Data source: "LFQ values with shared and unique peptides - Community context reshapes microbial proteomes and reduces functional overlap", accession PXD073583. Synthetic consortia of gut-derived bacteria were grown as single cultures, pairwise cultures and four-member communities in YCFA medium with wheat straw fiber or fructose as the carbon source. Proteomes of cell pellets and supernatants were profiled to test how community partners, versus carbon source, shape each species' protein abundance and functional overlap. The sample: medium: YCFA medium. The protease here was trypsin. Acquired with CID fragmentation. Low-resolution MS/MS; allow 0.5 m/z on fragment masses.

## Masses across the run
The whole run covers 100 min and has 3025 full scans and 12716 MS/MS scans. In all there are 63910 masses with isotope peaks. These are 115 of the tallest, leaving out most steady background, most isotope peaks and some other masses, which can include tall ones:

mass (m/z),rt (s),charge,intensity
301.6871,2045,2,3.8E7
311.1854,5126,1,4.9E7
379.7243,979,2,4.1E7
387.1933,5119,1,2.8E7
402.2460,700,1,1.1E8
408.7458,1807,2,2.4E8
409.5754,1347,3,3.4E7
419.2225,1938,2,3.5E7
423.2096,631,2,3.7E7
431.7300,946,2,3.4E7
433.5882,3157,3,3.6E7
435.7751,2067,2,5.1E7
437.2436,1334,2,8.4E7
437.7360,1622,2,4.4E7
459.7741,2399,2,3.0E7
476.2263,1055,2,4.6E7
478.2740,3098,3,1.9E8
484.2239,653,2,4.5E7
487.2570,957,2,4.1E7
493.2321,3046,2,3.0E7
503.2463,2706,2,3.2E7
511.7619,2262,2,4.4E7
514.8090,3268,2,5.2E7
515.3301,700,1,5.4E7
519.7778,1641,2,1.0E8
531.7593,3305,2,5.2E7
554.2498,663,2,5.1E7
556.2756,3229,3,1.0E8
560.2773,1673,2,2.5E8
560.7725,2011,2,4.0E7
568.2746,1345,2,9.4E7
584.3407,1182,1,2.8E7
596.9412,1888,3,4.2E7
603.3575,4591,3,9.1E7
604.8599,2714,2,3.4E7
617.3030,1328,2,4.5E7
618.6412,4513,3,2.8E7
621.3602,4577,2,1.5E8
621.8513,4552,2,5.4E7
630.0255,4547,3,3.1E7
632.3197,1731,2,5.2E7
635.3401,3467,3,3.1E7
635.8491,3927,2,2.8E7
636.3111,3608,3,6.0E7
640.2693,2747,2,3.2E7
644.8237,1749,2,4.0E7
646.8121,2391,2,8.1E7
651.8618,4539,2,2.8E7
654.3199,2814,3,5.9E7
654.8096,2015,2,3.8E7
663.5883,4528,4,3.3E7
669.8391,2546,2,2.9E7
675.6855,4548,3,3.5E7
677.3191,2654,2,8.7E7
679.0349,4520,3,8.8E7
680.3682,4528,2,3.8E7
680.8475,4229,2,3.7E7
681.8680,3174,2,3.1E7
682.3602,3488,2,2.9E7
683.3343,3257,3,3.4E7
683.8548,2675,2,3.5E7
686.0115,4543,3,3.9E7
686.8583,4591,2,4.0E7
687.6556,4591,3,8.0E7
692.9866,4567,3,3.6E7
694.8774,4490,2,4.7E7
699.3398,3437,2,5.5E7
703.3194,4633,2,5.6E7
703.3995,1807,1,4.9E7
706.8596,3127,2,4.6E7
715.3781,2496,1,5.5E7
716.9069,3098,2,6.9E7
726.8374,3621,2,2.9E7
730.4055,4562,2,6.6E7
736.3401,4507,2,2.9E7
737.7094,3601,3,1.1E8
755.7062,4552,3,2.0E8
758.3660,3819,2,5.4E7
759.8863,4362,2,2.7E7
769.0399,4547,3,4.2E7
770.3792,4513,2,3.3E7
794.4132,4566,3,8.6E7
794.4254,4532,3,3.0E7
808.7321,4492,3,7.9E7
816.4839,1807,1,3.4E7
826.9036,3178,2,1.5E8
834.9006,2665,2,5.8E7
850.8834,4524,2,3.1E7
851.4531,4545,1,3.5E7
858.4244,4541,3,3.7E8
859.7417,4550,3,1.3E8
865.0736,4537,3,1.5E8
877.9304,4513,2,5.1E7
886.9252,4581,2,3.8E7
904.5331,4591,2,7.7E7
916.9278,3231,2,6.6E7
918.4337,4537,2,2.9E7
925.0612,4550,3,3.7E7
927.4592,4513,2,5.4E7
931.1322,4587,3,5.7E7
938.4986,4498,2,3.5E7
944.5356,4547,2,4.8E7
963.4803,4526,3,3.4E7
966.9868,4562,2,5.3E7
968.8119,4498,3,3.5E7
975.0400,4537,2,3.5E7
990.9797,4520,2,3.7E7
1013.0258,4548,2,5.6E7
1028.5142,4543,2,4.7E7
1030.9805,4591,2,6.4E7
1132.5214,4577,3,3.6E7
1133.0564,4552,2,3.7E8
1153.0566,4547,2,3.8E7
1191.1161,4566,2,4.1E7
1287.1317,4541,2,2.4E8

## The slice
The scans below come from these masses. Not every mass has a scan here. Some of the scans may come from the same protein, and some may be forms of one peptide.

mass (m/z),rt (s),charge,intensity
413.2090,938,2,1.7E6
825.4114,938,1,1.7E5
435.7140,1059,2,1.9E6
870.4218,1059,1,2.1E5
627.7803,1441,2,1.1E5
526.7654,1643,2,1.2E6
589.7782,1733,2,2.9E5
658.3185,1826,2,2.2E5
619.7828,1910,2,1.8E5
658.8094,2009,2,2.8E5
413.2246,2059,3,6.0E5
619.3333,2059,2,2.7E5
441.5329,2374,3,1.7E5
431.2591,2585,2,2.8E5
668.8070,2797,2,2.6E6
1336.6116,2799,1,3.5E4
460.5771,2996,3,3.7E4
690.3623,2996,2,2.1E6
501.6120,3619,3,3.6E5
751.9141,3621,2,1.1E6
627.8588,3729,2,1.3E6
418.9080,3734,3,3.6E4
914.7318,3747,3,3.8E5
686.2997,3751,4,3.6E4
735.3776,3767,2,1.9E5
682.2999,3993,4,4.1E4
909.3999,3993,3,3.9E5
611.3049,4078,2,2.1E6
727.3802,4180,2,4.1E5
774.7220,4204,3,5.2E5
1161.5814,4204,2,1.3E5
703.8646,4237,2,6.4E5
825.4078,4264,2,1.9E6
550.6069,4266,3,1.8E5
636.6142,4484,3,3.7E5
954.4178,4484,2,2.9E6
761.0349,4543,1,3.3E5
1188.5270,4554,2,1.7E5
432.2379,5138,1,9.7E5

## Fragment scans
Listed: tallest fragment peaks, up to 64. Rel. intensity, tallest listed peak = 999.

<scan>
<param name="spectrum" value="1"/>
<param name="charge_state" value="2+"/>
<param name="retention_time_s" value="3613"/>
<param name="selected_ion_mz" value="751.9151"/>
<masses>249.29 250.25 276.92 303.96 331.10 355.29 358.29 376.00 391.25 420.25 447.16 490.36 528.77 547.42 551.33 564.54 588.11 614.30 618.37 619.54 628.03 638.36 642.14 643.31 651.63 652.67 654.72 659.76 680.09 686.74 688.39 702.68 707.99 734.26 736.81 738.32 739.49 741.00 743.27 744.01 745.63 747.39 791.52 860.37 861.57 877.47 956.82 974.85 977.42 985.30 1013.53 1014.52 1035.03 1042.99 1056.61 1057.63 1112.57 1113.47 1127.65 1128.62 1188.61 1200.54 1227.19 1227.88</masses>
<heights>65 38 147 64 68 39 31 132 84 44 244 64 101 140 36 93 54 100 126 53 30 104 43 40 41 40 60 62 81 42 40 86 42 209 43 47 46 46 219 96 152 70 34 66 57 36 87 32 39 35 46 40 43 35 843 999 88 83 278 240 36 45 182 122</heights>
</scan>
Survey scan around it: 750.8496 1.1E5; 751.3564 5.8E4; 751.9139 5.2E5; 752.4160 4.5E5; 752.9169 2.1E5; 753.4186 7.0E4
Matched peaks:
y3 +SER: 391.25
y4 +V: 490.36
y5 +G: 547.42
y6 +A: 618.37
y7 +E: 747.39
y8 +L: 860.37
y10 +PV: 1056.61
y10(2+): 528.77
y11 +A: 1127.65
y11(2+): 564.54
y12(2+) +V: 614.30
b2 +YL: 276.92
b3 +V: 376.00
b4 +A: 447.16
b9: 956.82
b10 +G: 1013.53
b11 +V: 1112.57
b3-H2O: 358.29
a2: 249.29
precursor-H2O(2+): 743.27
y6 iso1: 619.54
y11 iso1: 1128.62
Likeliest peptide: YLVAPVLEAGVSER
Conf.: 99%
Alternative assignments: none
Source protein: Alpha-D-xyloside xylohydrolase (SAMN02745229_02850, A0A1M5ZZU1, Butyrivibrio fibrisolvens)

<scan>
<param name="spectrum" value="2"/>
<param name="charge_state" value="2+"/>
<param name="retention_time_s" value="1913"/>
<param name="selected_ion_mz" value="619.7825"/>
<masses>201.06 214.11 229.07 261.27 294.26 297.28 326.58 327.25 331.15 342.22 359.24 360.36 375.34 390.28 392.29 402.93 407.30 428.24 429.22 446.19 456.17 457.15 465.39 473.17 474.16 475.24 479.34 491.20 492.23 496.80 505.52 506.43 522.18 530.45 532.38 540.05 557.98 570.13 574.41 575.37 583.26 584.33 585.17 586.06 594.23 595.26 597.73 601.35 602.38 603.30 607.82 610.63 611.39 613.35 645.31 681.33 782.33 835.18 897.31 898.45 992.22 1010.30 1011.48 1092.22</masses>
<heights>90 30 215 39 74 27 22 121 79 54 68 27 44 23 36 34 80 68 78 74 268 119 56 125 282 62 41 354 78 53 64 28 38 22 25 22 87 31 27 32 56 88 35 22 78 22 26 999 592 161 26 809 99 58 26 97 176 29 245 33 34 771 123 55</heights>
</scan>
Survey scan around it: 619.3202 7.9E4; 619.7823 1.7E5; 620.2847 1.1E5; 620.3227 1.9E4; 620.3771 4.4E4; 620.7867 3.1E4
Matched peaks:
y3 +NMK: 392.29
y5 +DS: 594.23
y6 +S: 681.33
y7 +T: 782.33
y8 +D: 897.31
y9 +L: 1010.30
b2 +VE: 229.07
b3 +L: 342.22
b4 +D: 457.15
b6 +TS: 645.31
a2: 201.06
a4: 429.22
precursor-H2O(2+): 610.63
y5 iso1: 595.26
y8 iso1: 898.45
y9 iso1: 1011.48
Likeliest peptide: VELDTSDSNMK
Conf.: 99%
Alternative assignments: none
Source protein: Threonine--tRNA ligase (thrS, A0A1M6AUL9, Butyrivibrio fibrisolvens)

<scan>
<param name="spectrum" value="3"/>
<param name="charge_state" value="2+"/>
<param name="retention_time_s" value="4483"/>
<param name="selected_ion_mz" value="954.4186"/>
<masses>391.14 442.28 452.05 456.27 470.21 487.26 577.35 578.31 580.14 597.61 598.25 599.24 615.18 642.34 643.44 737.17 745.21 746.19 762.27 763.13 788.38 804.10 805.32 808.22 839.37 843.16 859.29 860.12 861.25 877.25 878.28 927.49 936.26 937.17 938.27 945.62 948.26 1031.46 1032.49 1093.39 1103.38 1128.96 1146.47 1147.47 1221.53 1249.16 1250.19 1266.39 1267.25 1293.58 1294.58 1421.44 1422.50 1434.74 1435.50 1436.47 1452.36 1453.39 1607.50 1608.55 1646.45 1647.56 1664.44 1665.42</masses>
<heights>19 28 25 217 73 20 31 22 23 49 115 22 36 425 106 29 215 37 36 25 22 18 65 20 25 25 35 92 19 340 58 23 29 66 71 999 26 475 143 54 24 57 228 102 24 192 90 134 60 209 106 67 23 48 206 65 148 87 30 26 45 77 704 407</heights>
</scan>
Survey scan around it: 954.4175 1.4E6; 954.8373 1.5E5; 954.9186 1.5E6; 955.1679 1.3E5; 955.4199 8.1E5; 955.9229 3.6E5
Matched peaks:
y4: 456.27
y5 +W: 642.34
y6 +Y: 805.32
y8 +PE: 1031.46
y9 +D: 1146.47
y10 +F: 1293.58
y11 +Q: 1421.44
y12 +W: 1607.50
b4: 487.26
b5 +Q: 615.18
b6 +F: 762.27
b7 +D: 877.25
b9 +PE: 1103.38
b10 +Y: 1266.39
b11 +W: 1452.36
b13 +PD: 1664.44
y6-NH3: 788.38
b4-NH3: 470.21
b5-NH3: 598.25
b6-NH3: 745.21
b7-H2O: 859.29
b7-NH3: 860.12
b11-NH3: 1435.50
b13-NH3: 1647.56
precursor-H2O(2+): 945.62
b5-NH3 iso1: 599.24
y5 iso1: 643.44
b6-NH3 iso1: 746.19
b7-NH3 iso1: 861.25
b7 iso1: 878.28
y8 iso1: 1032.49
y9 iso1: 1147.47
b10 iso1: 1267.25
y10 iso1: 1294.58
y11 iso1: 1422.50
b11-NH3 iso1: 1436.47
b11 iso1: 1453.39
y12 iso1: 1608.55
b13 iso1: 1665.42
Likeliest peptide: QGDWQFDPEYWPDPK
Conf.: 99%
Alternative assignments: none
Source protein: Alpha-D-xyloside xylohydrolase (SAMN02745229_02850, A0A1M5ZZU1, Butyrivibrio fibrisolvens)

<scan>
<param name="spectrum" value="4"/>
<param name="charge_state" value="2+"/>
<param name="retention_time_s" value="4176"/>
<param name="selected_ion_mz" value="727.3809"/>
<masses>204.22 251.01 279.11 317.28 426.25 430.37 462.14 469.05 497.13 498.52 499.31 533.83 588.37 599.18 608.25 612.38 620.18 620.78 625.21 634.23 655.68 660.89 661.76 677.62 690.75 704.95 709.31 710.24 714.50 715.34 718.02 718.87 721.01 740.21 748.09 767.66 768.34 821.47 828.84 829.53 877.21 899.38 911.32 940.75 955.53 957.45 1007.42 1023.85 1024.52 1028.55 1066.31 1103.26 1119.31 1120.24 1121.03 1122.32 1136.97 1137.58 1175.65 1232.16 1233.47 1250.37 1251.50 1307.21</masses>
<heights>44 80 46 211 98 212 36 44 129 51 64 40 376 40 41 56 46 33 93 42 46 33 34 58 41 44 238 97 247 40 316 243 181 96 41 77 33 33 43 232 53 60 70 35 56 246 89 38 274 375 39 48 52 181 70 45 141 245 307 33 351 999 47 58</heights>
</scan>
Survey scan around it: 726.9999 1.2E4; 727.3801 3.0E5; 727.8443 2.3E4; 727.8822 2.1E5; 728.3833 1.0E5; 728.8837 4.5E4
Matched peaks:
y2 +GK: 204.22
y3 +I: 317.28
y4 +L: 430.37
y7 +GNI: 714.50
y8 +D: 829.53
y9 +Q: 957.45
y10 +A: 1028.55
y11 +F: 1175.65
y11(2+): 588.37
b2 +MF: 279.11
b3 +F: 426.25
b4 +A: 497.13
b5 +Q: 625.21
b6 +D: 740.21
b8 +GN: 911.32
b9 +I: 1024.52
b10 +L: 1137.58
b5-NH3: 608.25
b9-NH3: 1007.42
precursor-H2O(2+): 718.02
y7 iso1: 715.34
Likeliest peptide: MFFAQDGNILIGK
Conf.: 99%
Alternative assignments: none
Source protein: Alpha-D-xyloside xylohydrolase (SAMN02745229_02850, A0A1M5ZZU1, Butyrivibrio fibrisolvens)

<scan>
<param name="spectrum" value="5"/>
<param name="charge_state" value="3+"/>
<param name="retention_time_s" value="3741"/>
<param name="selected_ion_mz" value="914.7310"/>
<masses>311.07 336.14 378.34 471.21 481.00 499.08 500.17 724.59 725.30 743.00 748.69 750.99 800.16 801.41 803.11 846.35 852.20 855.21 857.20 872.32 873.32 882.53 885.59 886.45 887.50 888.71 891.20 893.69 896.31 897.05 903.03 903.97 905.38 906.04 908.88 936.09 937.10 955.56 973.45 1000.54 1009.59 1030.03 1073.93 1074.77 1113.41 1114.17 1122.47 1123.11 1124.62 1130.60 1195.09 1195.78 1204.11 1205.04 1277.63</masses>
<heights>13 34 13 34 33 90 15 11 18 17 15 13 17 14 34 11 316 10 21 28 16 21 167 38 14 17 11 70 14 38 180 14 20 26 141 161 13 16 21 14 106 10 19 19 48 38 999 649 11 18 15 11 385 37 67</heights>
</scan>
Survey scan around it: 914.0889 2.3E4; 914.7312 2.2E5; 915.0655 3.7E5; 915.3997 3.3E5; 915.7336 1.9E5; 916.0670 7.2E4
Matched peaks:
y15(2+): 857.20
y16(2+) +G: 885.59
y17(2+) +T: 936.09
y18(2+) +F: 1009.59
y20(2+) +PE: 1122.47
y21(2+) +Y: 1204.11
y21(3+): 803.11
y22(2+) +M(+15.99): 1277.63
y22(3+): 852.20
b3 +STM(+15.99): 336.14
b4 +Y: 499.08
b8: 973.45
y20-H2O(2+): 1113.41
a4: 471.21
precursor-H2O(3+): 908.88
b4 iso1: 500.17
Likeliest peptide: STM(+15.99)YPEFTGNNWGLEEDIDHGSAR
Conf.: 99%
Alternative assignments: none
Source protein: Alpha-D-xyloside xylohydrolase (SAMN02745229_02850, A0A1M5ZZU1, Butyrivibrio fibrisolvens)

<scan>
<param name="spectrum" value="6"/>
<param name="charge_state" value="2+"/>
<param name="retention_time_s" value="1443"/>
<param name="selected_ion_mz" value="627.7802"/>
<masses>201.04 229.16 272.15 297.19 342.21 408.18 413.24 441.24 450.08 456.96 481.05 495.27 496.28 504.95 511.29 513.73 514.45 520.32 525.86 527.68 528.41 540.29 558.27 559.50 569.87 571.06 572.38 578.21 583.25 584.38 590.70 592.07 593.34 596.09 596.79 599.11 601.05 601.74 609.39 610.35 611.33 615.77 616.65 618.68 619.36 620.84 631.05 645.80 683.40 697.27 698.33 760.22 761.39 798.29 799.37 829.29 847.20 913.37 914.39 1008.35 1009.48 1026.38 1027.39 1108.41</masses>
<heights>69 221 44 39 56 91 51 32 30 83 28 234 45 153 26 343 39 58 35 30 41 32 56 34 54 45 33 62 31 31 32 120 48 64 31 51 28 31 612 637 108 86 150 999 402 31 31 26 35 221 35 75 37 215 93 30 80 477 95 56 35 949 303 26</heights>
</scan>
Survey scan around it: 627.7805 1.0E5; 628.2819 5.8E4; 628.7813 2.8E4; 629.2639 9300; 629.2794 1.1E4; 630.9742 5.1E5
Compared with scan 2, the neutral mass is about 16.00 Da heavier. The peaks in common include scan 2's b2 and b3. Shifted by that mass: that scan's y3 to 408.18, y5 to 610.35, y6 to 697.27, y7 to 798.29, y8 to 913.37.
Matched peaks:
y3 +NM(+15.99)K: 408.18
y4 +S: 495.27
y5 +D: 610.35
y6 +S: 697.27
y7 +T: 798.29
y8 +D: 913.37
y9 +L: 1026.38
y9(2+): 513.73
b2 +VE: 229.16
b3 +L: 342.21
b5 +DT: 558.27
b7 +SD: 760.22
b10 +SNM(+15.99): 1108.41
y9-H2O: 1008.35
y9-H2O(2+): 504.95
b5-H2O: 540.29
b8-H2O: 829.29
a2: 201.04
b4 or y8(2+): 456.96
precursor-H2O(2+): 618.68
y4 iso1: 496.28
y5 iso1: 611.33
y6 iso1: 698.33
b7 iso1: 761.39
y7 iso1: 799.37
y8 iso1: 914.39
y9 iso1: 1027.39
Likeliest peptide: VELDTSDSNM(+15.99)K
Conf.: 99%
Alternative assignments: none
Source protein: Threonine--tRNA ligase (thrS, A0A1M6AUL9, Butyrivibrio fibrisolvens)

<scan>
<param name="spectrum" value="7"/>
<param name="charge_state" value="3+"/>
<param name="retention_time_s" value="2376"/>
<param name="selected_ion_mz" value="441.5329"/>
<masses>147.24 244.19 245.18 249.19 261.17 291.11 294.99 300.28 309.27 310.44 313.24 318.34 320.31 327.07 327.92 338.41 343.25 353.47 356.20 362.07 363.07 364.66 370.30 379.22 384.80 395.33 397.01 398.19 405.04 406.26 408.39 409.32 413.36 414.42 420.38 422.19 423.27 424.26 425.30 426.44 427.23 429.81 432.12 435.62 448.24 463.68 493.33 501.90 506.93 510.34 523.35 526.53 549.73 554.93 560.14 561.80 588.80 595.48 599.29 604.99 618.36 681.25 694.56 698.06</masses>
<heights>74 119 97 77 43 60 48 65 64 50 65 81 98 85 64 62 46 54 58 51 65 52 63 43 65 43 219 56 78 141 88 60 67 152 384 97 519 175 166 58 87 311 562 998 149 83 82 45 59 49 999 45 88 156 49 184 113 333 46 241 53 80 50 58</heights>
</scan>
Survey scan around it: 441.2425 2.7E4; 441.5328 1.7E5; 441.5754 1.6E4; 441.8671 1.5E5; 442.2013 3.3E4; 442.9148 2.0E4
Matched peaks:
y1 +K: 147.24
y3 +WD: 448.24
y4 +M(+15.99): 595.48
y7(2+) +FNE: 493.33
y8(2+) +H: 561.80
y9(2+) +I: 618.36
b5: 599.29
b5(2+): 300.28
b9(2+): 588.80
y2-H2O: 244.19
precursor-H2O(3+): 435.62
Likeliest peptide: SIHFNEM(+15.99)WDK
Conf.: 80%
Alternative assignments: none
Source protein: Alpha-D-xyloside xylohydrolase (SAMN02745229_02850, A0A1M5ZZU1, Butyrivibrio fibrisolvens), if the peptide is right

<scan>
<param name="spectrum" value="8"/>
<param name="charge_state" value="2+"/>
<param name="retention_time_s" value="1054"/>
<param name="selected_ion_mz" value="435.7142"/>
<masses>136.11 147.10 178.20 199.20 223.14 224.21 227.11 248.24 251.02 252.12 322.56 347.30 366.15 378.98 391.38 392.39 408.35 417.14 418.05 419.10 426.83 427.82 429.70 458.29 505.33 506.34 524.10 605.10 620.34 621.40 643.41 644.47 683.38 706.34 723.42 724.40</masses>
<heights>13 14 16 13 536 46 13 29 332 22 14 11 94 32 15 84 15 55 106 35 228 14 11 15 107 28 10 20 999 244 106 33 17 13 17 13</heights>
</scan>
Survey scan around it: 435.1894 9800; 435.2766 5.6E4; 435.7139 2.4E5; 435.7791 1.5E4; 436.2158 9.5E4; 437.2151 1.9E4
Matched peaks:
y1 +K: 147.10
y2 +T: 248.24
y5 +ASV: 505.33
y6 +D: 620.34
y7(2+) +Y: 392.39
b2 +SY: 251.02
b3 +D: 366.15
y4-NH3: 417.14
a2: 223.14
precursor-H2O(2+): 426.83
y6 iso1: 621.40
Likeliest peptide: SYDASVTK
Conf.: 99%
Alternative assignments: none
Source protein: Alpha-D-xyloside xylohydrolase (SAMN02745229_02850, A0A1M5ZZU1, Butyrivibrio fibrisolvens)

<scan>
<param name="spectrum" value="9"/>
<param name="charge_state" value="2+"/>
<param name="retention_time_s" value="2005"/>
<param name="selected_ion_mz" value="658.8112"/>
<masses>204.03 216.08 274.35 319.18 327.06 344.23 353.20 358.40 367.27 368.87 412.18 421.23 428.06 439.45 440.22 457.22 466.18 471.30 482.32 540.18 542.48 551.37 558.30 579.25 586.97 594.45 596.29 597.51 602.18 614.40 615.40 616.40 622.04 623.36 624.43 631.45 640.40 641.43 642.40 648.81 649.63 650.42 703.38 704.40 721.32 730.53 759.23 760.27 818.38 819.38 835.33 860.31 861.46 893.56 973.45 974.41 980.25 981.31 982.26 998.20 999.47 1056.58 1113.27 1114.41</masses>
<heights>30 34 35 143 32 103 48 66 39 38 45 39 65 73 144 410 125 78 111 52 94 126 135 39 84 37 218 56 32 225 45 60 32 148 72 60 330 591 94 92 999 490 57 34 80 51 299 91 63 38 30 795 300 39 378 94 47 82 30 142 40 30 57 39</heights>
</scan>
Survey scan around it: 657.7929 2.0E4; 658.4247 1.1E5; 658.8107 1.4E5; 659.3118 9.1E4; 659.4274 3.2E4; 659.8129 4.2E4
Matched peaks:
y2 +GK: 204.03
y3 +N(+0.98): 319.18
y4 +Y: 482.32
y5 +N: 596.29
y6 +Y: 759.23
y7 +T: 860.31
y8 +I: 973.45
y9(2+) +Q: 551.37
y10(2+) +A: 586.97
b3 +SGA: 216.08
b4 +Q: 344.23
b5 +I: 457.22
b6 +T: 558.30
b7 +Y: 721.32
b8 +N: 835.33
y5-NH3: 579.25
y9-H2O(2+): 542.48
b4-NH3: 327.06
b5-NH3: 440.22
b6-H2O: 540.18
b7-H2O: 703.38
b8-NH3: 818.38
precursor-H2O(2+): 649.63
y6 iso1: 760.27
b8-NH3 iso1: 819.38
y7 iso1: 861.46
y8 iso1: 974.41
Likeliest peptide: SGAQITYNYN(+0.98)GK
Conf.: 98%
Alternative assignments: none
Source protein: DUF5722 domain-containing protein (SAMN02745229_02069, A0A1M5Z8L1, Butyrivibrio fibrisolvens)

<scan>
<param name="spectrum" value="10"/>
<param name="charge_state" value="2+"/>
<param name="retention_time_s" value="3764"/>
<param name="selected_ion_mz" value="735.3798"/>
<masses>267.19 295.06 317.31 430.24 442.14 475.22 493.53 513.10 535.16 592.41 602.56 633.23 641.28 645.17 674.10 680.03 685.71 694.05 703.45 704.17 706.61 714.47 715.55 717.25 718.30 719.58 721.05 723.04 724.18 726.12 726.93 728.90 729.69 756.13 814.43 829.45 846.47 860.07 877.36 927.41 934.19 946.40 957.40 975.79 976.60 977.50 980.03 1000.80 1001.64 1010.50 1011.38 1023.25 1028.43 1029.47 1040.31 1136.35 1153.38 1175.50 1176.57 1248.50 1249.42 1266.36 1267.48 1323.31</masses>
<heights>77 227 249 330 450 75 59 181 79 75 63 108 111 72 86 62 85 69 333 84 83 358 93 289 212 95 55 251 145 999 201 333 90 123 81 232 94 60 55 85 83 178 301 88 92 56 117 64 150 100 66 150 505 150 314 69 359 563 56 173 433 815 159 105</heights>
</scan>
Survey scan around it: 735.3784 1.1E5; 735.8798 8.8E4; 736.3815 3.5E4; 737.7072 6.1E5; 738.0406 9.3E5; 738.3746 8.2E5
Compared with scan 4, the neutral mass is about 16.00 Da heavier. Recurring here: scan 4's y3, y4, y7, y8, y9, y10 and y11. Shifted by that mass: scan 4's b2 to 295.06, b3 to 442.14, b4 to 513.10, b5 to 641.28, b6 to 756.13.
Matched peaks:
y3 +IGK: 317.31
y4 +L: 430.24
y7 +GNI: 714.47
y8 +D: 829.45
y9 +Q: 957.40
y10 +A: 1028.43
y11 +F: 1175.50
b2 +M(+15.99)F: 295.06
b3 +F: 442.14
b4 +A: 513.10
b5 +Q: 641.28
b6 +D: 756.13
b8 +GN: 927.41
b9 +I: 1040.31
b10 +L: 1153.38
b11 +I: 1266.36
y10-H2O: 1010.50
b9-NH3: 1023.25
b10-NH3: 1136.35
b11-H2O: 1248.50
a2: 267.19
precursor-H2O(2+): 726.12
y7 iso1: 715.55
y10 iso1: 1029.47
y11 iso1: 1176.57
b11 iso1: 1267.48
Likeliest peptide: M(+15.99)FFAQDGNILIGK
Conf.: 99%
Alternative assignments: none
Source protein: Alpha-D-xyloside xylohydrolase (SAMN02745229_02850, A0A1M5ZZU1, Butyrivibrio fibrisolvens)

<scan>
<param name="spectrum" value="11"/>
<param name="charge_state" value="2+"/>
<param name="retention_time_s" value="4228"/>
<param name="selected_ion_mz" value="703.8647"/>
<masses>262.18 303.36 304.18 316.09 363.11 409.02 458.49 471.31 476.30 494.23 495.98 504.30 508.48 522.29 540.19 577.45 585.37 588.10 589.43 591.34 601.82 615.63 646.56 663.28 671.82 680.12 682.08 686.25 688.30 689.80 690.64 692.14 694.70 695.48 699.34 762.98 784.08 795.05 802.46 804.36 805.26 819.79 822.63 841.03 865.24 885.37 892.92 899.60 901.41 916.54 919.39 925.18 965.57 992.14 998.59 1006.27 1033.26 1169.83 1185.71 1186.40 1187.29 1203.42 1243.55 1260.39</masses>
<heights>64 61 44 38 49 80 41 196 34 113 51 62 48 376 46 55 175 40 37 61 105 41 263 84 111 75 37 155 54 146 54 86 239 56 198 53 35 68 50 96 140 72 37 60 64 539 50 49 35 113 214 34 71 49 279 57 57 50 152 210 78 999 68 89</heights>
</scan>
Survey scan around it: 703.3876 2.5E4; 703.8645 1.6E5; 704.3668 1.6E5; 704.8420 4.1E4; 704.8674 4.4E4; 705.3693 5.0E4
Matched peaks:
y3 +VGK: 303.36
y5 +PA: 471.31
y6 +N: 585.37
y7 +N: 699.34
y8 +W: 885.37
y9 +L: 998.59
y11(2+) +GF: 601.82
b3 +GFG: 262.18
b4 +F: 409.02
b5 +L: 522.29
b9: 1033.26
b11 +AV: 1203.42
b12 +G: 1260.39
b5-H2O: 504.30
b7-H2O: 804.36
b7-NH3: 805.26
b8-NH3: 919.39
b11-NH3: 1186.40
b12-NH3: 1243.55
a5: 494.23
b11-H2O or y11-NH3: 1185.71
precursor-H2O(2+): 694.70
b11-NH3 iso1: 1187.29
Likeliest peptide: GFGFLWNNPAVGK
Conf.: 99%
Alternative assignments: none
Source protein: Alpha-D-xyloside xylohydrolase (SAMN02745229_02850, A0A1M5ZZU1, Butyrivibrio fibrisolvens)

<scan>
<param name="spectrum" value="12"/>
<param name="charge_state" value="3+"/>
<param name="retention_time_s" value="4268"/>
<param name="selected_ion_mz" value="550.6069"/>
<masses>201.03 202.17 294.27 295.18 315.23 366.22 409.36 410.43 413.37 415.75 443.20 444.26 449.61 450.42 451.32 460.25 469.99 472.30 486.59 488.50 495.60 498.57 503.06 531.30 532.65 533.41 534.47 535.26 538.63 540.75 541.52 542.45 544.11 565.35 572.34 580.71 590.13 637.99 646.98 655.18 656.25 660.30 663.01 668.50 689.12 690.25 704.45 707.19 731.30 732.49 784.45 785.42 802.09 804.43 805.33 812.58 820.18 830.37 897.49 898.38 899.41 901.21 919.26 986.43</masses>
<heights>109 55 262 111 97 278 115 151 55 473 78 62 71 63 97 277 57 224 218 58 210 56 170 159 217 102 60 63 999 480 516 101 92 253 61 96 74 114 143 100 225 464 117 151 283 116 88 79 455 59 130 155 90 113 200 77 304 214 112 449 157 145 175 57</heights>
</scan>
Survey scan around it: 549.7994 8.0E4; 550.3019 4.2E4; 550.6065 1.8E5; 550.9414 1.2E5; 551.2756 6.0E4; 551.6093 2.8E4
Matched peaks:
y3 +PAK: 315.23
y5 +DT: 531.30
y6 +E: 660.30
y7 +A: 731.30
y7(2+): 366.22
y8 +V: 830.37
y8(2+): 415.75
y9(2+) +I: 472.30
y10(2+) +W: 565.35
y11(2+) +Y: 646.98
y12(2+) +D: 704.45
b5: 707.19
b6 +I: 820.18
b7 +V: 919.26
b7(2+): 460.25
b8(2+) +A: 495.60
b11(2+) +EDT: 668.50
y2-NH3: 201.03
b4-H2O: 503.06
b7-H2O(2+): 451.32
y7 iso1: 732.49
Likeliest peptide: ELDYWIVAEDTPAK
Conf.: 99%
Alternative assignments: none
Source protein: Alpha-D-xyloside xylohydrolase (SAMN02745229_02850, A0A1M5ZZU1, Butyrivibrio fibrisolvens)

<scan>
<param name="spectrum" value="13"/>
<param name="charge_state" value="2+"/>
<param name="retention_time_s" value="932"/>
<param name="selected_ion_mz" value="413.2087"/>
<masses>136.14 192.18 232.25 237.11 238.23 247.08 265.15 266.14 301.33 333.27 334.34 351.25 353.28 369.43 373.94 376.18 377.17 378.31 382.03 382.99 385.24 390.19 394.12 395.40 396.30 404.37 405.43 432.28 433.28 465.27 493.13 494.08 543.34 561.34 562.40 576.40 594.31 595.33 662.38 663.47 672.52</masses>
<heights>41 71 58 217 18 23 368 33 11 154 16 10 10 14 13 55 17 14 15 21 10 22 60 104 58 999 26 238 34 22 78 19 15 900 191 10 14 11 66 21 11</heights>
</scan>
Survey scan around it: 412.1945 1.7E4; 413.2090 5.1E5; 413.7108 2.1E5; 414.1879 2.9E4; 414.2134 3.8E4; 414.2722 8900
Matched peaks:
y2 +GR: 232.25
y3 +T: 333.27
y4 +V: 432.28
y5 +E: 561.34
y6 +T: 662.38
b2 +YT: 265.15
b3 +E: 394.12
b4 +V: 493.13
b5 +T: 594.31
b2-H2O: 247.08
b3-H2O: 376.18
a2: 237.11
a4: 465.27
precursor-H2O(2+): 404.37
b3-H2O iso1: 377.17
y4 iso1: 433.28
b4 iso1: 494.08
y5 iso1: 562.40
y6 iso1: 663.47
Likeliest peptide: YTEVTGR
Conf.: 99%
Alternative assignments: none
Source protein: Alpha-D-xyloside xylohydrolase (SAMN02745229_02850, A0A1M5ZZU1, Butyrivibrio fibrisolvens)

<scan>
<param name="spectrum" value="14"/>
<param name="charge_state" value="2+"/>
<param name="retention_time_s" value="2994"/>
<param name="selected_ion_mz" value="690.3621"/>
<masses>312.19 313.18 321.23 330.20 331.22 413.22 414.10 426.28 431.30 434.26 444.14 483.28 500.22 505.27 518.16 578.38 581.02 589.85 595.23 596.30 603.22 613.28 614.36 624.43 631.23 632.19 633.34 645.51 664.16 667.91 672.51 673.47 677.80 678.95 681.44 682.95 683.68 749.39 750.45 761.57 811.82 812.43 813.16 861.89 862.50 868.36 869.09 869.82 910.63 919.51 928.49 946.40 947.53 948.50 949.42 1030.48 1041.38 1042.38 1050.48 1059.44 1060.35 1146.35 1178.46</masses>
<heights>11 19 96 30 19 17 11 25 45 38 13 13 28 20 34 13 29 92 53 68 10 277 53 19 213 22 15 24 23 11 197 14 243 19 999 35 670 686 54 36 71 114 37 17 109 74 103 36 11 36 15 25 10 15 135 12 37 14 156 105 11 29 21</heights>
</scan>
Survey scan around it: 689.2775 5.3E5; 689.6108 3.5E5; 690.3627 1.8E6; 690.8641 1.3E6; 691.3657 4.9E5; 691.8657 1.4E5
Matched peaks:
y3 +SSK: 321.23
y4 +L: 434.26
y7 +PFA: 749.39
y8 +I: 862.50
y9 +S: 949.42
y10 +T: 1050.48
y11 +Q: 1178.46
y11(2+): 589.85
b3 +NSQ: 330.20
b4 +T: 431.30
b5 +S: 518.16
b6 +I: 631.23
b9 +PFA: 946.40
b10 +L: 1059.44
b5-H2O: 500.22
b6-H2O: 613.28
b10-H2O: 1041.38
precursor-H2O(2+): 681.44
b6 iso1: 632.19
y7 iso1: 750.45
b9 iso1: 947.53
b10-H2O iso1: 1042.38
b10 iso1: 1060.35
Likeliest peptide: NSQTSIPFALSSK
Conf.: 99%
Alternative assignments: none
Source protein: Alpha-D-xyloside xylohydrolase (SAMN02745229_02850, A0A1M5ZZU1, Butyrivibrio fibrisolvens)

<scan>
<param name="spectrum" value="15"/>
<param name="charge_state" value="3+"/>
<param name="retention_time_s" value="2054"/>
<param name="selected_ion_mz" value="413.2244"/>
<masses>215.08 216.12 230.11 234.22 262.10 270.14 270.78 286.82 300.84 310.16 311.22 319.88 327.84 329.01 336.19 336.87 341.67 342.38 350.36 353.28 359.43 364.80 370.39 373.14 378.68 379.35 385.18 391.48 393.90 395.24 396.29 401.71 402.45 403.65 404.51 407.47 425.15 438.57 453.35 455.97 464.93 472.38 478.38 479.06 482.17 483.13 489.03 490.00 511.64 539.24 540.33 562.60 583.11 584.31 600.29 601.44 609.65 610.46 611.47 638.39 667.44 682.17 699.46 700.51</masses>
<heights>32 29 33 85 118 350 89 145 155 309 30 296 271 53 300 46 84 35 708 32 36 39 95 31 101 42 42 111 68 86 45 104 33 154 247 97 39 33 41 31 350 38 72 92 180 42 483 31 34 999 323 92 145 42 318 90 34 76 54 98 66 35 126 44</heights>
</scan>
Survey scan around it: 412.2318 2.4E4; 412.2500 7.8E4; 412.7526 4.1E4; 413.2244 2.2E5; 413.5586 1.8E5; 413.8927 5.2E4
Matched peaks:
y2 +YK: 310.16
y3 +D: 425.15
y4 +G: 482.17
y5 +G: 539.24
y5(2+): 270.14
y6 +V: 638.39
y6(2+): 319.88
y9(2+) +KPI: 489.03
y10(2+) +F: 562.60
b2 +NF: 262.10
b5 +KPI: 600.29
b5(2+): 300.84
b6 +V: 699.46
b6(2+): 350.36
b7(2+) +G: 378.68
b9(2+) +GD: 464.93
b3-NH3: 373.14
y4 iso1: 483.13
y5 iso1: 540.33
b5 iso1: 601.44
b6 iso1: 700.51
Likeliest peptide: NFKPIVGGDYK
Conf.: 99%
Alternative assignments: none
Source protein: Alpha-D-xyloside xylohydrolase (SAMN02745229_02850, A0A1M5ZZU1, Butyrivibrio fibrisolvens)

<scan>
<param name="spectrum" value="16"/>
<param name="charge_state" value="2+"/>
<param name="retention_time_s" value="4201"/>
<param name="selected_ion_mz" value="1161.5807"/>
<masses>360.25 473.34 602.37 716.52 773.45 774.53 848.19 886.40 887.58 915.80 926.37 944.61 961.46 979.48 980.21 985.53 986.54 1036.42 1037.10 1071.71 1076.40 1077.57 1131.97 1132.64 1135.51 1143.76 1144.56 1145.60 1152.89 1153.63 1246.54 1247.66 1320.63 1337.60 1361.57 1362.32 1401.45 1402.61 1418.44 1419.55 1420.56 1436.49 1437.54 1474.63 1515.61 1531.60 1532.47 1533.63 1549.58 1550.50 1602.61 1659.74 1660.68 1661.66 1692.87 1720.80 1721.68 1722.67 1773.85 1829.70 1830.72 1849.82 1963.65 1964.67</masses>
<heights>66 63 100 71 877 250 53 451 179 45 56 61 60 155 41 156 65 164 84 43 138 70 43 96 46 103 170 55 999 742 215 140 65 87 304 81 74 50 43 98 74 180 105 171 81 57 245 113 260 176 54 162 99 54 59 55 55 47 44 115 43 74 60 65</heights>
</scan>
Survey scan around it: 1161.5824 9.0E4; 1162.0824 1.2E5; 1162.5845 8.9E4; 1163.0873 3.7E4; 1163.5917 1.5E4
Matched peaks:
y3 +NAR: 360.25
y4 +I: 473.34
y5 +E: 602.37
y6 +N: 716.52
y7 +G: 773.45
y8 +I: 886.40
y9 +V: 985.53
y10 +F: 1132.64
y11 +N: 1246.54
y12 +D: 1361.57
y13 +I: 1474.63
y14 +Q: 1602.61
y15 +G: 1659.74
y17 +GL: 1829.70
y18(2+) +Q: 979.48
y19(2+) +N: 1036.42
b8: 848.19
b9 +I: 961.46
b10 +D: 1076.40
b12 +NF: 1337.60
b13 +V: 1436.49
b14 +I: 1549.58
b16 +GN: 1720.80
b17 +E: 1849.82
b12-NH3: 1320.63
b13-H2O: 1418.44
b13-NH3: 1419.55
b14-H2O: 1531.60
b14-NH3: 1532.47
a16: 1692.87
precursor-H2O(2+): 1152.89
y7 iso1: 774.53
y8 iso1: 887.58
y9 iso1: 986.54
b10 iso1: 1077.57
y11 iso1: 1247.66
b13-NH3 iso1: 1420.56
b13 iso1: 1437.54
b14-NH3 iso1: 1533.63
b14 iso1: 1550.50
y15 iso1: 1660.68
b16 iso1: 1721.68
y17 iso1: 1830.72
Likeliest peptide: YSNQGLGQIDNFVIGNEINAR
Conf.: 99%
Alternative assignments: none
Source protein: DUF5722 domain-containing protein (SAMN02745229_02069, A0A1M5Z8L1, Butyrivibrio fibrisolvens)

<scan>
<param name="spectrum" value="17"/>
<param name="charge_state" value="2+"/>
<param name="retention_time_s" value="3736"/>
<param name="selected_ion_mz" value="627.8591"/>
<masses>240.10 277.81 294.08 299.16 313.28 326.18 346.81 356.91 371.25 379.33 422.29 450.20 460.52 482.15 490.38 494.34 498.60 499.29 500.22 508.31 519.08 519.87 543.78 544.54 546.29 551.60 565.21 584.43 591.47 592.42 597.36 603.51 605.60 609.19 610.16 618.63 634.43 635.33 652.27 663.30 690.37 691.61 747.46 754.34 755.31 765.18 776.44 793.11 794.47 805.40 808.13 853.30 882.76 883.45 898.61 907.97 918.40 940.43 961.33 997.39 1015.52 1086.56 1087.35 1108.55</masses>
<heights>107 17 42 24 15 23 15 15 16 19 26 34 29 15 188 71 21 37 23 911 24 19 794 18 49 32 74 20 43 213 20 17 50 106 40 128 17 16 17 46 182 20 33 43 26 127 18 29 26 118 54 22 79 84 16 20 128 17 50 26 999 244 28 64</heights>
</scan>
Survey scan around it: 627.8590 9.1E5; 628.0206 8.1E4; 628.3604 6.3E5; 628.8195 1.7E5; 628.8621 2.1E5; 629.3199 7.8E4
Matched peaks:
y2 +FK: 294.08
y4 +PV: 490.38
y6 +SI: 690.37
y7 +D: 805.40
y8 +I: 918.40
y9 +P: 1015.52
y9(2+): 508.31
y10 +A: 1086.56
y10(2+): 543.78
y11(2+) +P: 592.42
b3 +APA: 240.10
b5 +PI: 450.20
b6 +D: 565.21
b7 +S: 652.27
b8 +I: 765.18
b10 +PV: 961.33
b11 +F: 1108.55
b8-H2O: 747.46
a5: 422.29
precursor-H2O(2+): 618.63
Likeliest peptide: APAPIDSIPVFK
Conf.: 99%
Alternative assignments: none
Source protein: Alpha-D-xyloside xylohydrolase (SAMN02745229_02850, A0A1M5ZZU1, Butyrivibrio fibrisolvens)

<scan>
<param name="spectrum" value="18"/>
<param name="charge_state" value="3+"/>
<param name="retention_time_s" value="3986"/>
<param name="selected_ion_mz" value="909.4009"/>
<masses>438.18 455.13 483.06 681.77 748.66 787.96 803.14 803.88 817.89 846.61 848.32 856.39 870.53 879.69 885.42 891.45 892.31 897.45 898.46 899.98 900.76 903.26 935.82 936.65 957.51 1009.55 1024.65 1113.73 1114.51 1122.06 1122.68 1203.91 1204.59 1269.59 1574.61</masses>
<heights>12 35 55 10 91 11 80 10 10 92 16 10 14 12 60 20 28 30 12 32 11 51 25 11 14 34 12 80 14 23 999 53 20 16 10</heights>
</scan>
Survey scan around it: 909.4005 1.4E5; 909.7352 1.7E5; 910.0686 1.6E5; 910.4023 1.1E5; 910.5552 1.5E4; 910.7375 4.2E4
Relative to scan 5, the neutral mass is about 15.99 Da lighter. Shared peaks include scan 5's y16(2+), y17(2+), y18(2+), y20(2+) and y21(3+). Shifted by that mass: scan 5's b4 to 483.06, b8 to 957.51.
Matched peaks:
y16(2+): 885.42
y17(2+) +T: 935.82
y18(2+) +F: 1009.55
y20(2+) +PE: 1122.68
y20(3+): 748.66
y21(3+) +Y: 803.14
b4: 483.06
b8: 957.51
y20-H2O(2+): 1113.73
a4: 455.13
Likeliest peptide: STMYPEFTGNNWGLEEDIDHGSAR
Conf.: 90%
Alternative assignments: none
Source protein: Alpha-D-xyloside xylohydrolase (SAMN02745229_02850, A0A1M5ZZU1, Butyrivibrio fibrisolvens)

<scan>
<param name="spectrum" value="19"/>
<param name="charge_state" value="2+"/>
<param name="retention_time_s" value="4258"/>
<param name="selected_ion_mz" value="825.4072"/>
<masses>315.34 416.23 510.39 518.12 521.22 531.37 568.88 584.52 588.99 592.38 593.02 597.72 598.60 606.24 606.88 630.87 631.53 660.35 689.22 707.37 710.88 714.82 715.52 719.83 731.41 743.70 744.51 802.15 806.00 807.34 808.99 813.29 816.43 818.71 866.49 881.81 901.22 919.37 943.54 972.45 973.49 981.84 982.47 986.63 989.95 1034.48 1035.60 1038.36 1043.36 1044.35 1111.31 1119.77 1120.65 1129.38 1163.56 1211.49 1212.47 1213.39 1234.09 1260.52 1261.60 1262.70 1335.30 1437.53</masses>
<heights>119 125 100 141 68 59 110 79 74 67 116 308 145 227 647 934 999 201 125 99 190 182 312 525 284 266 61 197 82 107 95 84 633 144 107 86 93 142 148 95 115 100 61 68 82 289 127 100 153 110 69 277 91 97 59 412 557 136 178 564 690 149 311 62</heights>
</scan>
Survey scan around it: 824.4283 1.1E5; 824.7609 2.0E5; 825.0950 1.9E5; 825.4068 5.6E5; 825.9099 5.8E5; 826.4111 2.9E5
Same neutral mass as scan 12, at another charge and at about the same time. Recurring here: that scan's b5, b7, y3, y5, y6 and y7.
Matched peaks:
y3 +PAK: 315.34
y4 +T: 416.23
y5 +D: 531.37
y6 +E: 660.35
y7 +A: 731.41
y9 +IV: 943.54
y10 +W: 1129.38
b4: 521.22
b5 +W: 707.37
b7 +IV: 919.37
b5-H2O: 689.22
b8-H2O: 972.45
precursor-H2O(2+): 816.43
Likeliest peptide: ELDYWIVAEDTPAK
Conf.: 99%
Alternative assignments: none
Source protein: Alpha-D-xyloside xylohydrolase (SAMN02745229_02850, A0A1M5ZZU1, Butyrivibrio fibrisolvens)

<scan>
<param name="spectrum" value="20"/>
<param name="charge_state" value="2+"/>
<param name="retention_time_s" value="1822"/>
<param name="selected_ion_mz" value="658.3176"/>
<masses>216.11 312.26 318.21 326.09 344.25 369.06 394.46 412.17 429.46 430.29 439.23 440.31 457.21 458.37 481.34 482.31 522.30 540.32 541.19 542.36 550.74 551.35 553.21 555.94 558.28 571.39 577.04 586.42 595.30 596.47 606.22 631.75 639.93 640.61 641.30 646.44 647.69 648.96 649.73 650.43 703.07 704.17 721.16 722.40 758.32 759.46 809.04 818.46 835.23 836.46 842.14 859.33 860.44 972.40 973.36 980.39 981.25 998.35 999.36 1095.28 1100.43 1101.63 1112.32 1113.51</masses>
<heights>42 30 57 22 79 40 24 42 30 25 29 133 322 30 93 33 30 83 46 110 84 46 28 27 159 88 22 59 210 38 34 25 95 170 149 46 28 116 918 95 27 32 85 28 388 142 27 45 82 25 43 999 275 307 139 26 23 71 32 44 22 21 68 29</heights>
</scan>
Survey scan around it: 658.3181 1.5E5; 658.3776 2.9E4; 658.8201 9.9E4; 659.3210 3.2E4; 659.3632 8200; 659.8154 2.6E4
Against scan 9, the neutral mass is about 0.99 Da lighter. Recurring here: that scan's b3, b4, b5, b6, b7 and b8.
Matched peaks:
y3 +NGK: 318.21
y4 +Y: 481.34
y5 +N: 595.30
y6 +Y: 758.32
y7 +T: 859.33
y8 +I: 972.40
y9 +Q: 1100.43
y9(2+): 550.74
y10(2+) +A: 586.42
b3 +SGA: 216.11
b4 +Q: 344.25
b5 +I: 457.21
b6 +T: 558.28
b7 +Y: 721.16
b8 +N: 835.23
b9 +Y: 998.35
b10 +N: 1112.32
b4-H2O: 326.09
b5-H2O: 439.23
b5-NH3: 440.31
b6-H2O: 540.32
b8-NH3: 818.46
b9-H2O: 980.39
b5 iso1: 458.37
y4 iso1: 482.31
y5 iso1: 596.47
y6 iso1: 759.46
y7 iso1: 860.44
y8 iso1: 973.36
b9 iso1: 999.36
b10 iso1: 1113.51
Likeliest peptide: SGAQITYNYNGK
Conf.: 99%
Alternative assignments: none
Source protein: DUF5722 domain-containing protein (SAMN02745229_02069, A0A1M5Z8L1, Butyrivibrio fibrisolvens)

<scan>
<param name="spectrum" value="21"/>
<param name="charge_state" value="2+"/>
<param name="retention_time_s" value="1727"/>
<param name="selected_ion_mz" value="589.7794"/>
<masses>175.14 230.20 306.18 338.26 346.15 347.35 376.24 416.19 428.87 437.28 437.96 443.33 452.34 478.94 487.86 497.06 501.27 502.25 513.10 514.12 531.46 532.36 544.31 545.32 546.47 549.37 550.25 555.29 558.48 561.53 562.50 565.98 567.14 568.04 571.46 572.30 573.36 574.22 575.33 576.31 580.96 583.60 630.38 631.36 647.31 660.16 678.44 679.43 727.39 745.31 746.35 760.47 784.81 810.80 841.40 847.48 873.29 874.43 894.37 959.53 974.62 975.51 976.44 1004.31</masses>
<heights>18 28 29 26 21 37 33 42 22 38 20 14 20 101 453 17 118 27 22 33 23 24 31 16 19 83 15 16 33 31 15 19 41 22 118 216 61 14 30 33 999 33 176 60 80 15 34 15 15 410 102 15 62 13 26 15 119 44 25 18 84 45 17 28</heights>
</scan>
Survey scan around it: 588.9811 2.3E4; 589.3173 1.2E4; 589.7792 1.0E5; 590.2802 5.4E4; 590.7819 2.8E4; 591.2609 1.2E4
Matched peaks: none made
Likeliest peptide: none found

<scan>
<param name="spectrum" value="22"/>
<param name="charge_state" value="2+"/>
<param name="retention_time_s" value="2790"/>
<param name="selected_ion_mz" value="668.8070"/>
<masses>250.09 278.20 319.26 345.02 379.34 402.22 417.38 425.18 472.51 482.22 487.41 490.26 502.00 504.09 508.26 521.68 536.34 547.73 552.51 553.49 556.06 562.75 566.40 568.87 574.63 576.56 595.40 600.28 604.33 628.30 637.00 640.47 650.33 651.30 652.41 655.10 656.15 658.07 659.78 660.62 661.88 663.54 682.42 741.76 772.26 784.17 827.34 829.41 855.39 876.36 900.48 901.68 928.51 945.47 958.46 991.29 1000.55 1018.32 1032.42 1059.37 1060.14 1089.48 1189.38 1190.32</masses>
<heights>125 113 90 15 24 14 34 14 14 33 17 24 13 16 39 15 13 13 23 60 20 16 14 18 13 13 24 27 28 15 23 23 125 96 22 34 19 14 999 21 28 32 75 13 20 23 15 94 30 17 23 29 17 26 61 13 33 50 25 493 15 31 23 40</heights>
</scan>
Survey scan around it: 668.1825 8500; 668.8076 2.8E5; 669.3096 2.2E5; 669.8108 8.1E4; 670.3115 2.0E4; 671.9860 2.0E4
Matched peaks:
y3 +ATK: 319.26
y4 +Y: 482.22
y5 +A: 553.49
y6 +E: 682.42
y7 +F: 829.41
y8 +E: 958.46
y9 +T: 1059.37
b2 +NY: 278.20
b3 +T: 379.34
b4 +E: 508.26
b5 +F: 655.10
b6 +E: 784.17
b7 +A: 855.39
b8 +Y: 1018.32
b9 +A: 1089.48
b10 +T: 1190.32
b4-H2O: 490.26
b8-H2O: 1000.55
a2: 250.09
precursor-H2O(2+): 659.78
b5 iso1: 656.15
Likeliest peptide: NYTEFEAYATK
Conf.: 99%
Alternative assignments: none
Source protein: Alpha-D-xyloside xylohydrolase (SAMN02745229_02850, A0A1M5ZZU1, Butyrivibrio fibrisolvens)

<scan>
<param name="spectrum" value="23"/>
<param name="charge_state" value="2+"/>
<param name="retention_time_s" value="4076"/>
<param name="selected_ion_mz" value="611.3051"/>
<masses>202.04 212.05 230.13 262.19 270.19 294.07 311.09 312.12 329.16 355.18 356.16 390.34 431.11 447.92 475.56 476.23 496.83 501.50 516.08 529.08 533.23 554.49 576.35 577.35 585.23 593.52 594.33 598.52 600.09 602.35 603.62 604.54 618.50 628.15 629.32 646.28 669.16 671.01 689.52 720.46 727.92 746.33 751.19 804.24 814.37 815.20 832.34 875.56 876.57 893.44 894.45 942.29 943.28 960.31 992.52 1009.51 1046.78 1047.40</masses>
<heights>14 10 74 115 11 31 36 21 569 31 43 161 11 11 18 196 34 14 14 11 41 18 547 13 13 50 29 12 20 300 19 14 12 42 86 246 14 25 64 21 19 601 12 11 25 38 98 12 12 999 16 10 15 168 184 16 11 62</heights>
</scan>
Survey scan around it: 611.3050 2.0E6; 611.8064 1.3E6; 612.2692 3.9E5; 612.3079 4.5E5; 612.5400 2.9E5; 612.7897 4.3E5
Matched peaks:
y2 +SR: 262.19
y3 +Q: 390.34
y4 +W: 576.35
y5 +L: 689.52
y6 +G: 746.33
y7 +F: 893.44
y8 +V: 992.52
y8(2+): 496.83
b2 +ND: 230.13
b3 +V: 329.16
b4 +F: 476.23
b5 +G: 533.23
b6 +L: 646.28
b7 +W: 832.34
b8 +Q: 960.31
b9 +S: 1047.40
b3-H2O: 311.09
b6-H2O: 628.15
b6-NH3: 629.32
b7-H2O: 814.37
b7-NH3: 815.20
precursor-H2O(2+): 602.35
y4 iso1: 577.35
y7 iso1: 894.45
Likeliest peptide: NDVFGLWQSR
Conf.: 99%
Alternative assignments: none
Source protein: Alpha-D-xyloside xylohydrolase (SAMN02745229_02850, A0A1M5ZZU1, Butyrivibrio fibrisolvens)

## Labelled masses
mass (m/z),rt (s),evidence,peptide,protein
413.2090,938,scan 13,YTEVTGR,Alpha-D-xyloside xylohydrolase (A0A1M5ZZU1)
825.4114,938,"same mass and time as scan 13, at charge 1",YTEVTGR,Alpha-D-xyloside xylohydrolase (A0A1M5ZZU1)
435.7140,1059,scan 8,SYDASVTK,Alpha-D-xyloside xylohydrolase (A0A1M5ZZU1)
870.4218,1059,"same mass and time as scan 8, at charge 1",SYDASVTK,Alpha-D-xyloside xylohydrolase (A0A1M5ZZU1)
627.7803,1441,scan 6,VELDTSDSNM(+15.99)K,thrS
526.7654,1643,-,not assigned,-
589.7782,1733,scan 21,not assigned,-
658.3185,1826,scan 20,SGAQITYNYNGK,DUF5722 domain-containing protein (A0A1M5Z8L1)
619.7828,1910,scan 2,VELDTSDSNMK,thrS
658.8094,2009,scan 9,SGAQITYNYN(+0.98)GK,DUF5722 domain-containing protein (A0A1M5Z8L1)
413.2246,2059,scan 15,NFKPIVGGDYK,Alpha-D-xyloside xylohydrolase (A0A1M5ZZU1)
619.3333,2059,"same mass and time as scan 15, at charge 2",NFKPIVGGDYK,Alpha-D-xyloside xylohydrolase (A0A1M5ZZU1)
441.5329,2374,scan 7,SIHFNEM(+15.99)WDK (uncertain),"Alpha-D-xyloside xylohydrolase (A0A1M5ZZU1), if the peptide is right"
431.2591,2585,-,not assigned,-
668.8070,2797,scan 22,NYTEFEAYATK,Alpha-D-xyloside xylohydrolase (A0A1M5ZZU1)
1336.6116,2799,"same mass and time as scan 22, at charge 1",NYTEFEAYATK,Alpha-D-xyloside xylohydrolase (A0A1M5ZZU1)
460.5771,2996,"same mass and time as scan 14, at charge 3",NSQTSIPFALSSK,Alpha-D-xyloside xylohydrolase (A0A1M5ZZU1)
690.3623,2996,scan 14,NSQTSIPFALSSK,Alpha-D-xyloside xylohydrolase (A0A1M5ZZU1)
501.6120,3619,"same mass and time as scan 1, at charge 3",YLVAPVLEAGVSER,Alpha-D-xyloside xylohydrolase (A0A1M5ZZU1)
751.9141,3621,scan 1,YLVAPVLEAGVSER,Alpha-D-xyloside xylohydrolase (A0A1M5ZZU1)
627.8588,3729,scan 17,APAPIDSIPVFK,Alpha-D-xyloside xylohydrolase (A0A1M5ZZU1)
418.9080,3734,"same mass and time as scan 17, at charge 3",APAPIDSIPVFK,Alpha-D-xyloside xylohydrolase (A0A1M5ZZU1)
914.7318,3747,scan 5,STM(+15.99)YPEFTGNNWGLEEDIDHGSAR,Alpha-D-xyloside xylohydrolase (A0A1M5ZZU1)
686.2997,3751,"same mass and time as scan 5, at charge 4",STM(+15.99)YPEFTGNNWGLEEDIDHGSAR,Alpha-D-xyloside xylohydrolase (A0A1M5ZZU1)
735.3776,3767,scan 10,M(+15.99)FFAQDGNILIGK,Alpha-D-xyloside xylohydrolase (A0A1M5ZZU1)
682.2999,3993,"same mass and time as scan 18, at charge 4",STMYPEFTGNNWGLEEDIDHGSAR,Alpha-D-xyloside xylohydrolase (A0A1M5ZZU1)
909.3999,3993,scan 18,STMYPEFTGNNWGLEEDIDHGSAR,Alpha-D-xyloside xylohydrolase (A0A1M5ZZU1)
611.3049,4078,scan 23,NDVFGLWQSR,Alpha-D-xyloside xylohydrolase (A0A1M5ZZU1)
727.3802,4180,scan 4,MFFAQDGNILIGK,Alpha-D-xyloside xylohydrolase (A0A1M5ZZU1)
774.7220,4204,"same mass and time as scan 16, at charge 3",YSNQGLGQIDNFVIGNEINAR,DUF5722 domain-containing protein (A0A1M5Z8L1)
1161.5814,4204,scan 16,YSNQGLGQIDNFVIGNEINAR,DUF5722 domain-containing protein (A0A1M5Z8L1)
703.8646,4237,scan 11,GFGFLWNNPAVGK,Alpha-D-xyloside xylohydrolase (A0A1M5ZZU1)
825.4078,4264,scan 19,ELDYWIVAEDTPAK,Alpha-D-xyloside xylohydrolase (A0A1M5ZZU1)
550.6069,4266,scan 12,ELDYWIVAEDTPAK,Alpha-D-xyloside xylohydrolase (A0A1M5ZZU1)
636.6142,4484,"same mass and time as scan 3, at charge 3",QGDWQFDPEYWPDPK,Alpha-D-xyloside xylohydrolase (A0A1M5ZZU1)
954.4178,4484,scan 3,QGDWQFDPEYWPDPK,Alpha-D-xyloside xylohydrolase (A0A1M5ZZU1)
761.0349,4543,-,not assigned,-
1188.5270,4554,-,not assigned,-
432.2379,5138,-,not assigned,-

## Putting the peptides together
- Scans 1, 3, 4, 5, 8, 10, 11, 12, 13, 14, 15, 17, 18, 19, 22 and 23: 13 peptides of Alpha-D-xyloside xylohydrolase (SAMN02745229_02850, A0A1M5ZZU1, Butyrivibrio fibrisolvens). These scans cover residues 1-13, 33-56, 97-104, 115-125, 162-187, 193-217, 222-228, 234-243, 279-293, 609-622 and 648-659 of its 661 residues. Scan 7 may belong here too.
- Scans 9, 16 and 20: 2 peptides of DUF5722 domain-containing protein (SAMN02745229_02069, A0A1M5Z8L1, Butyrivibrio fibrisolvens). These scans cover residues 190-201 and 278-298 of its 536 residues.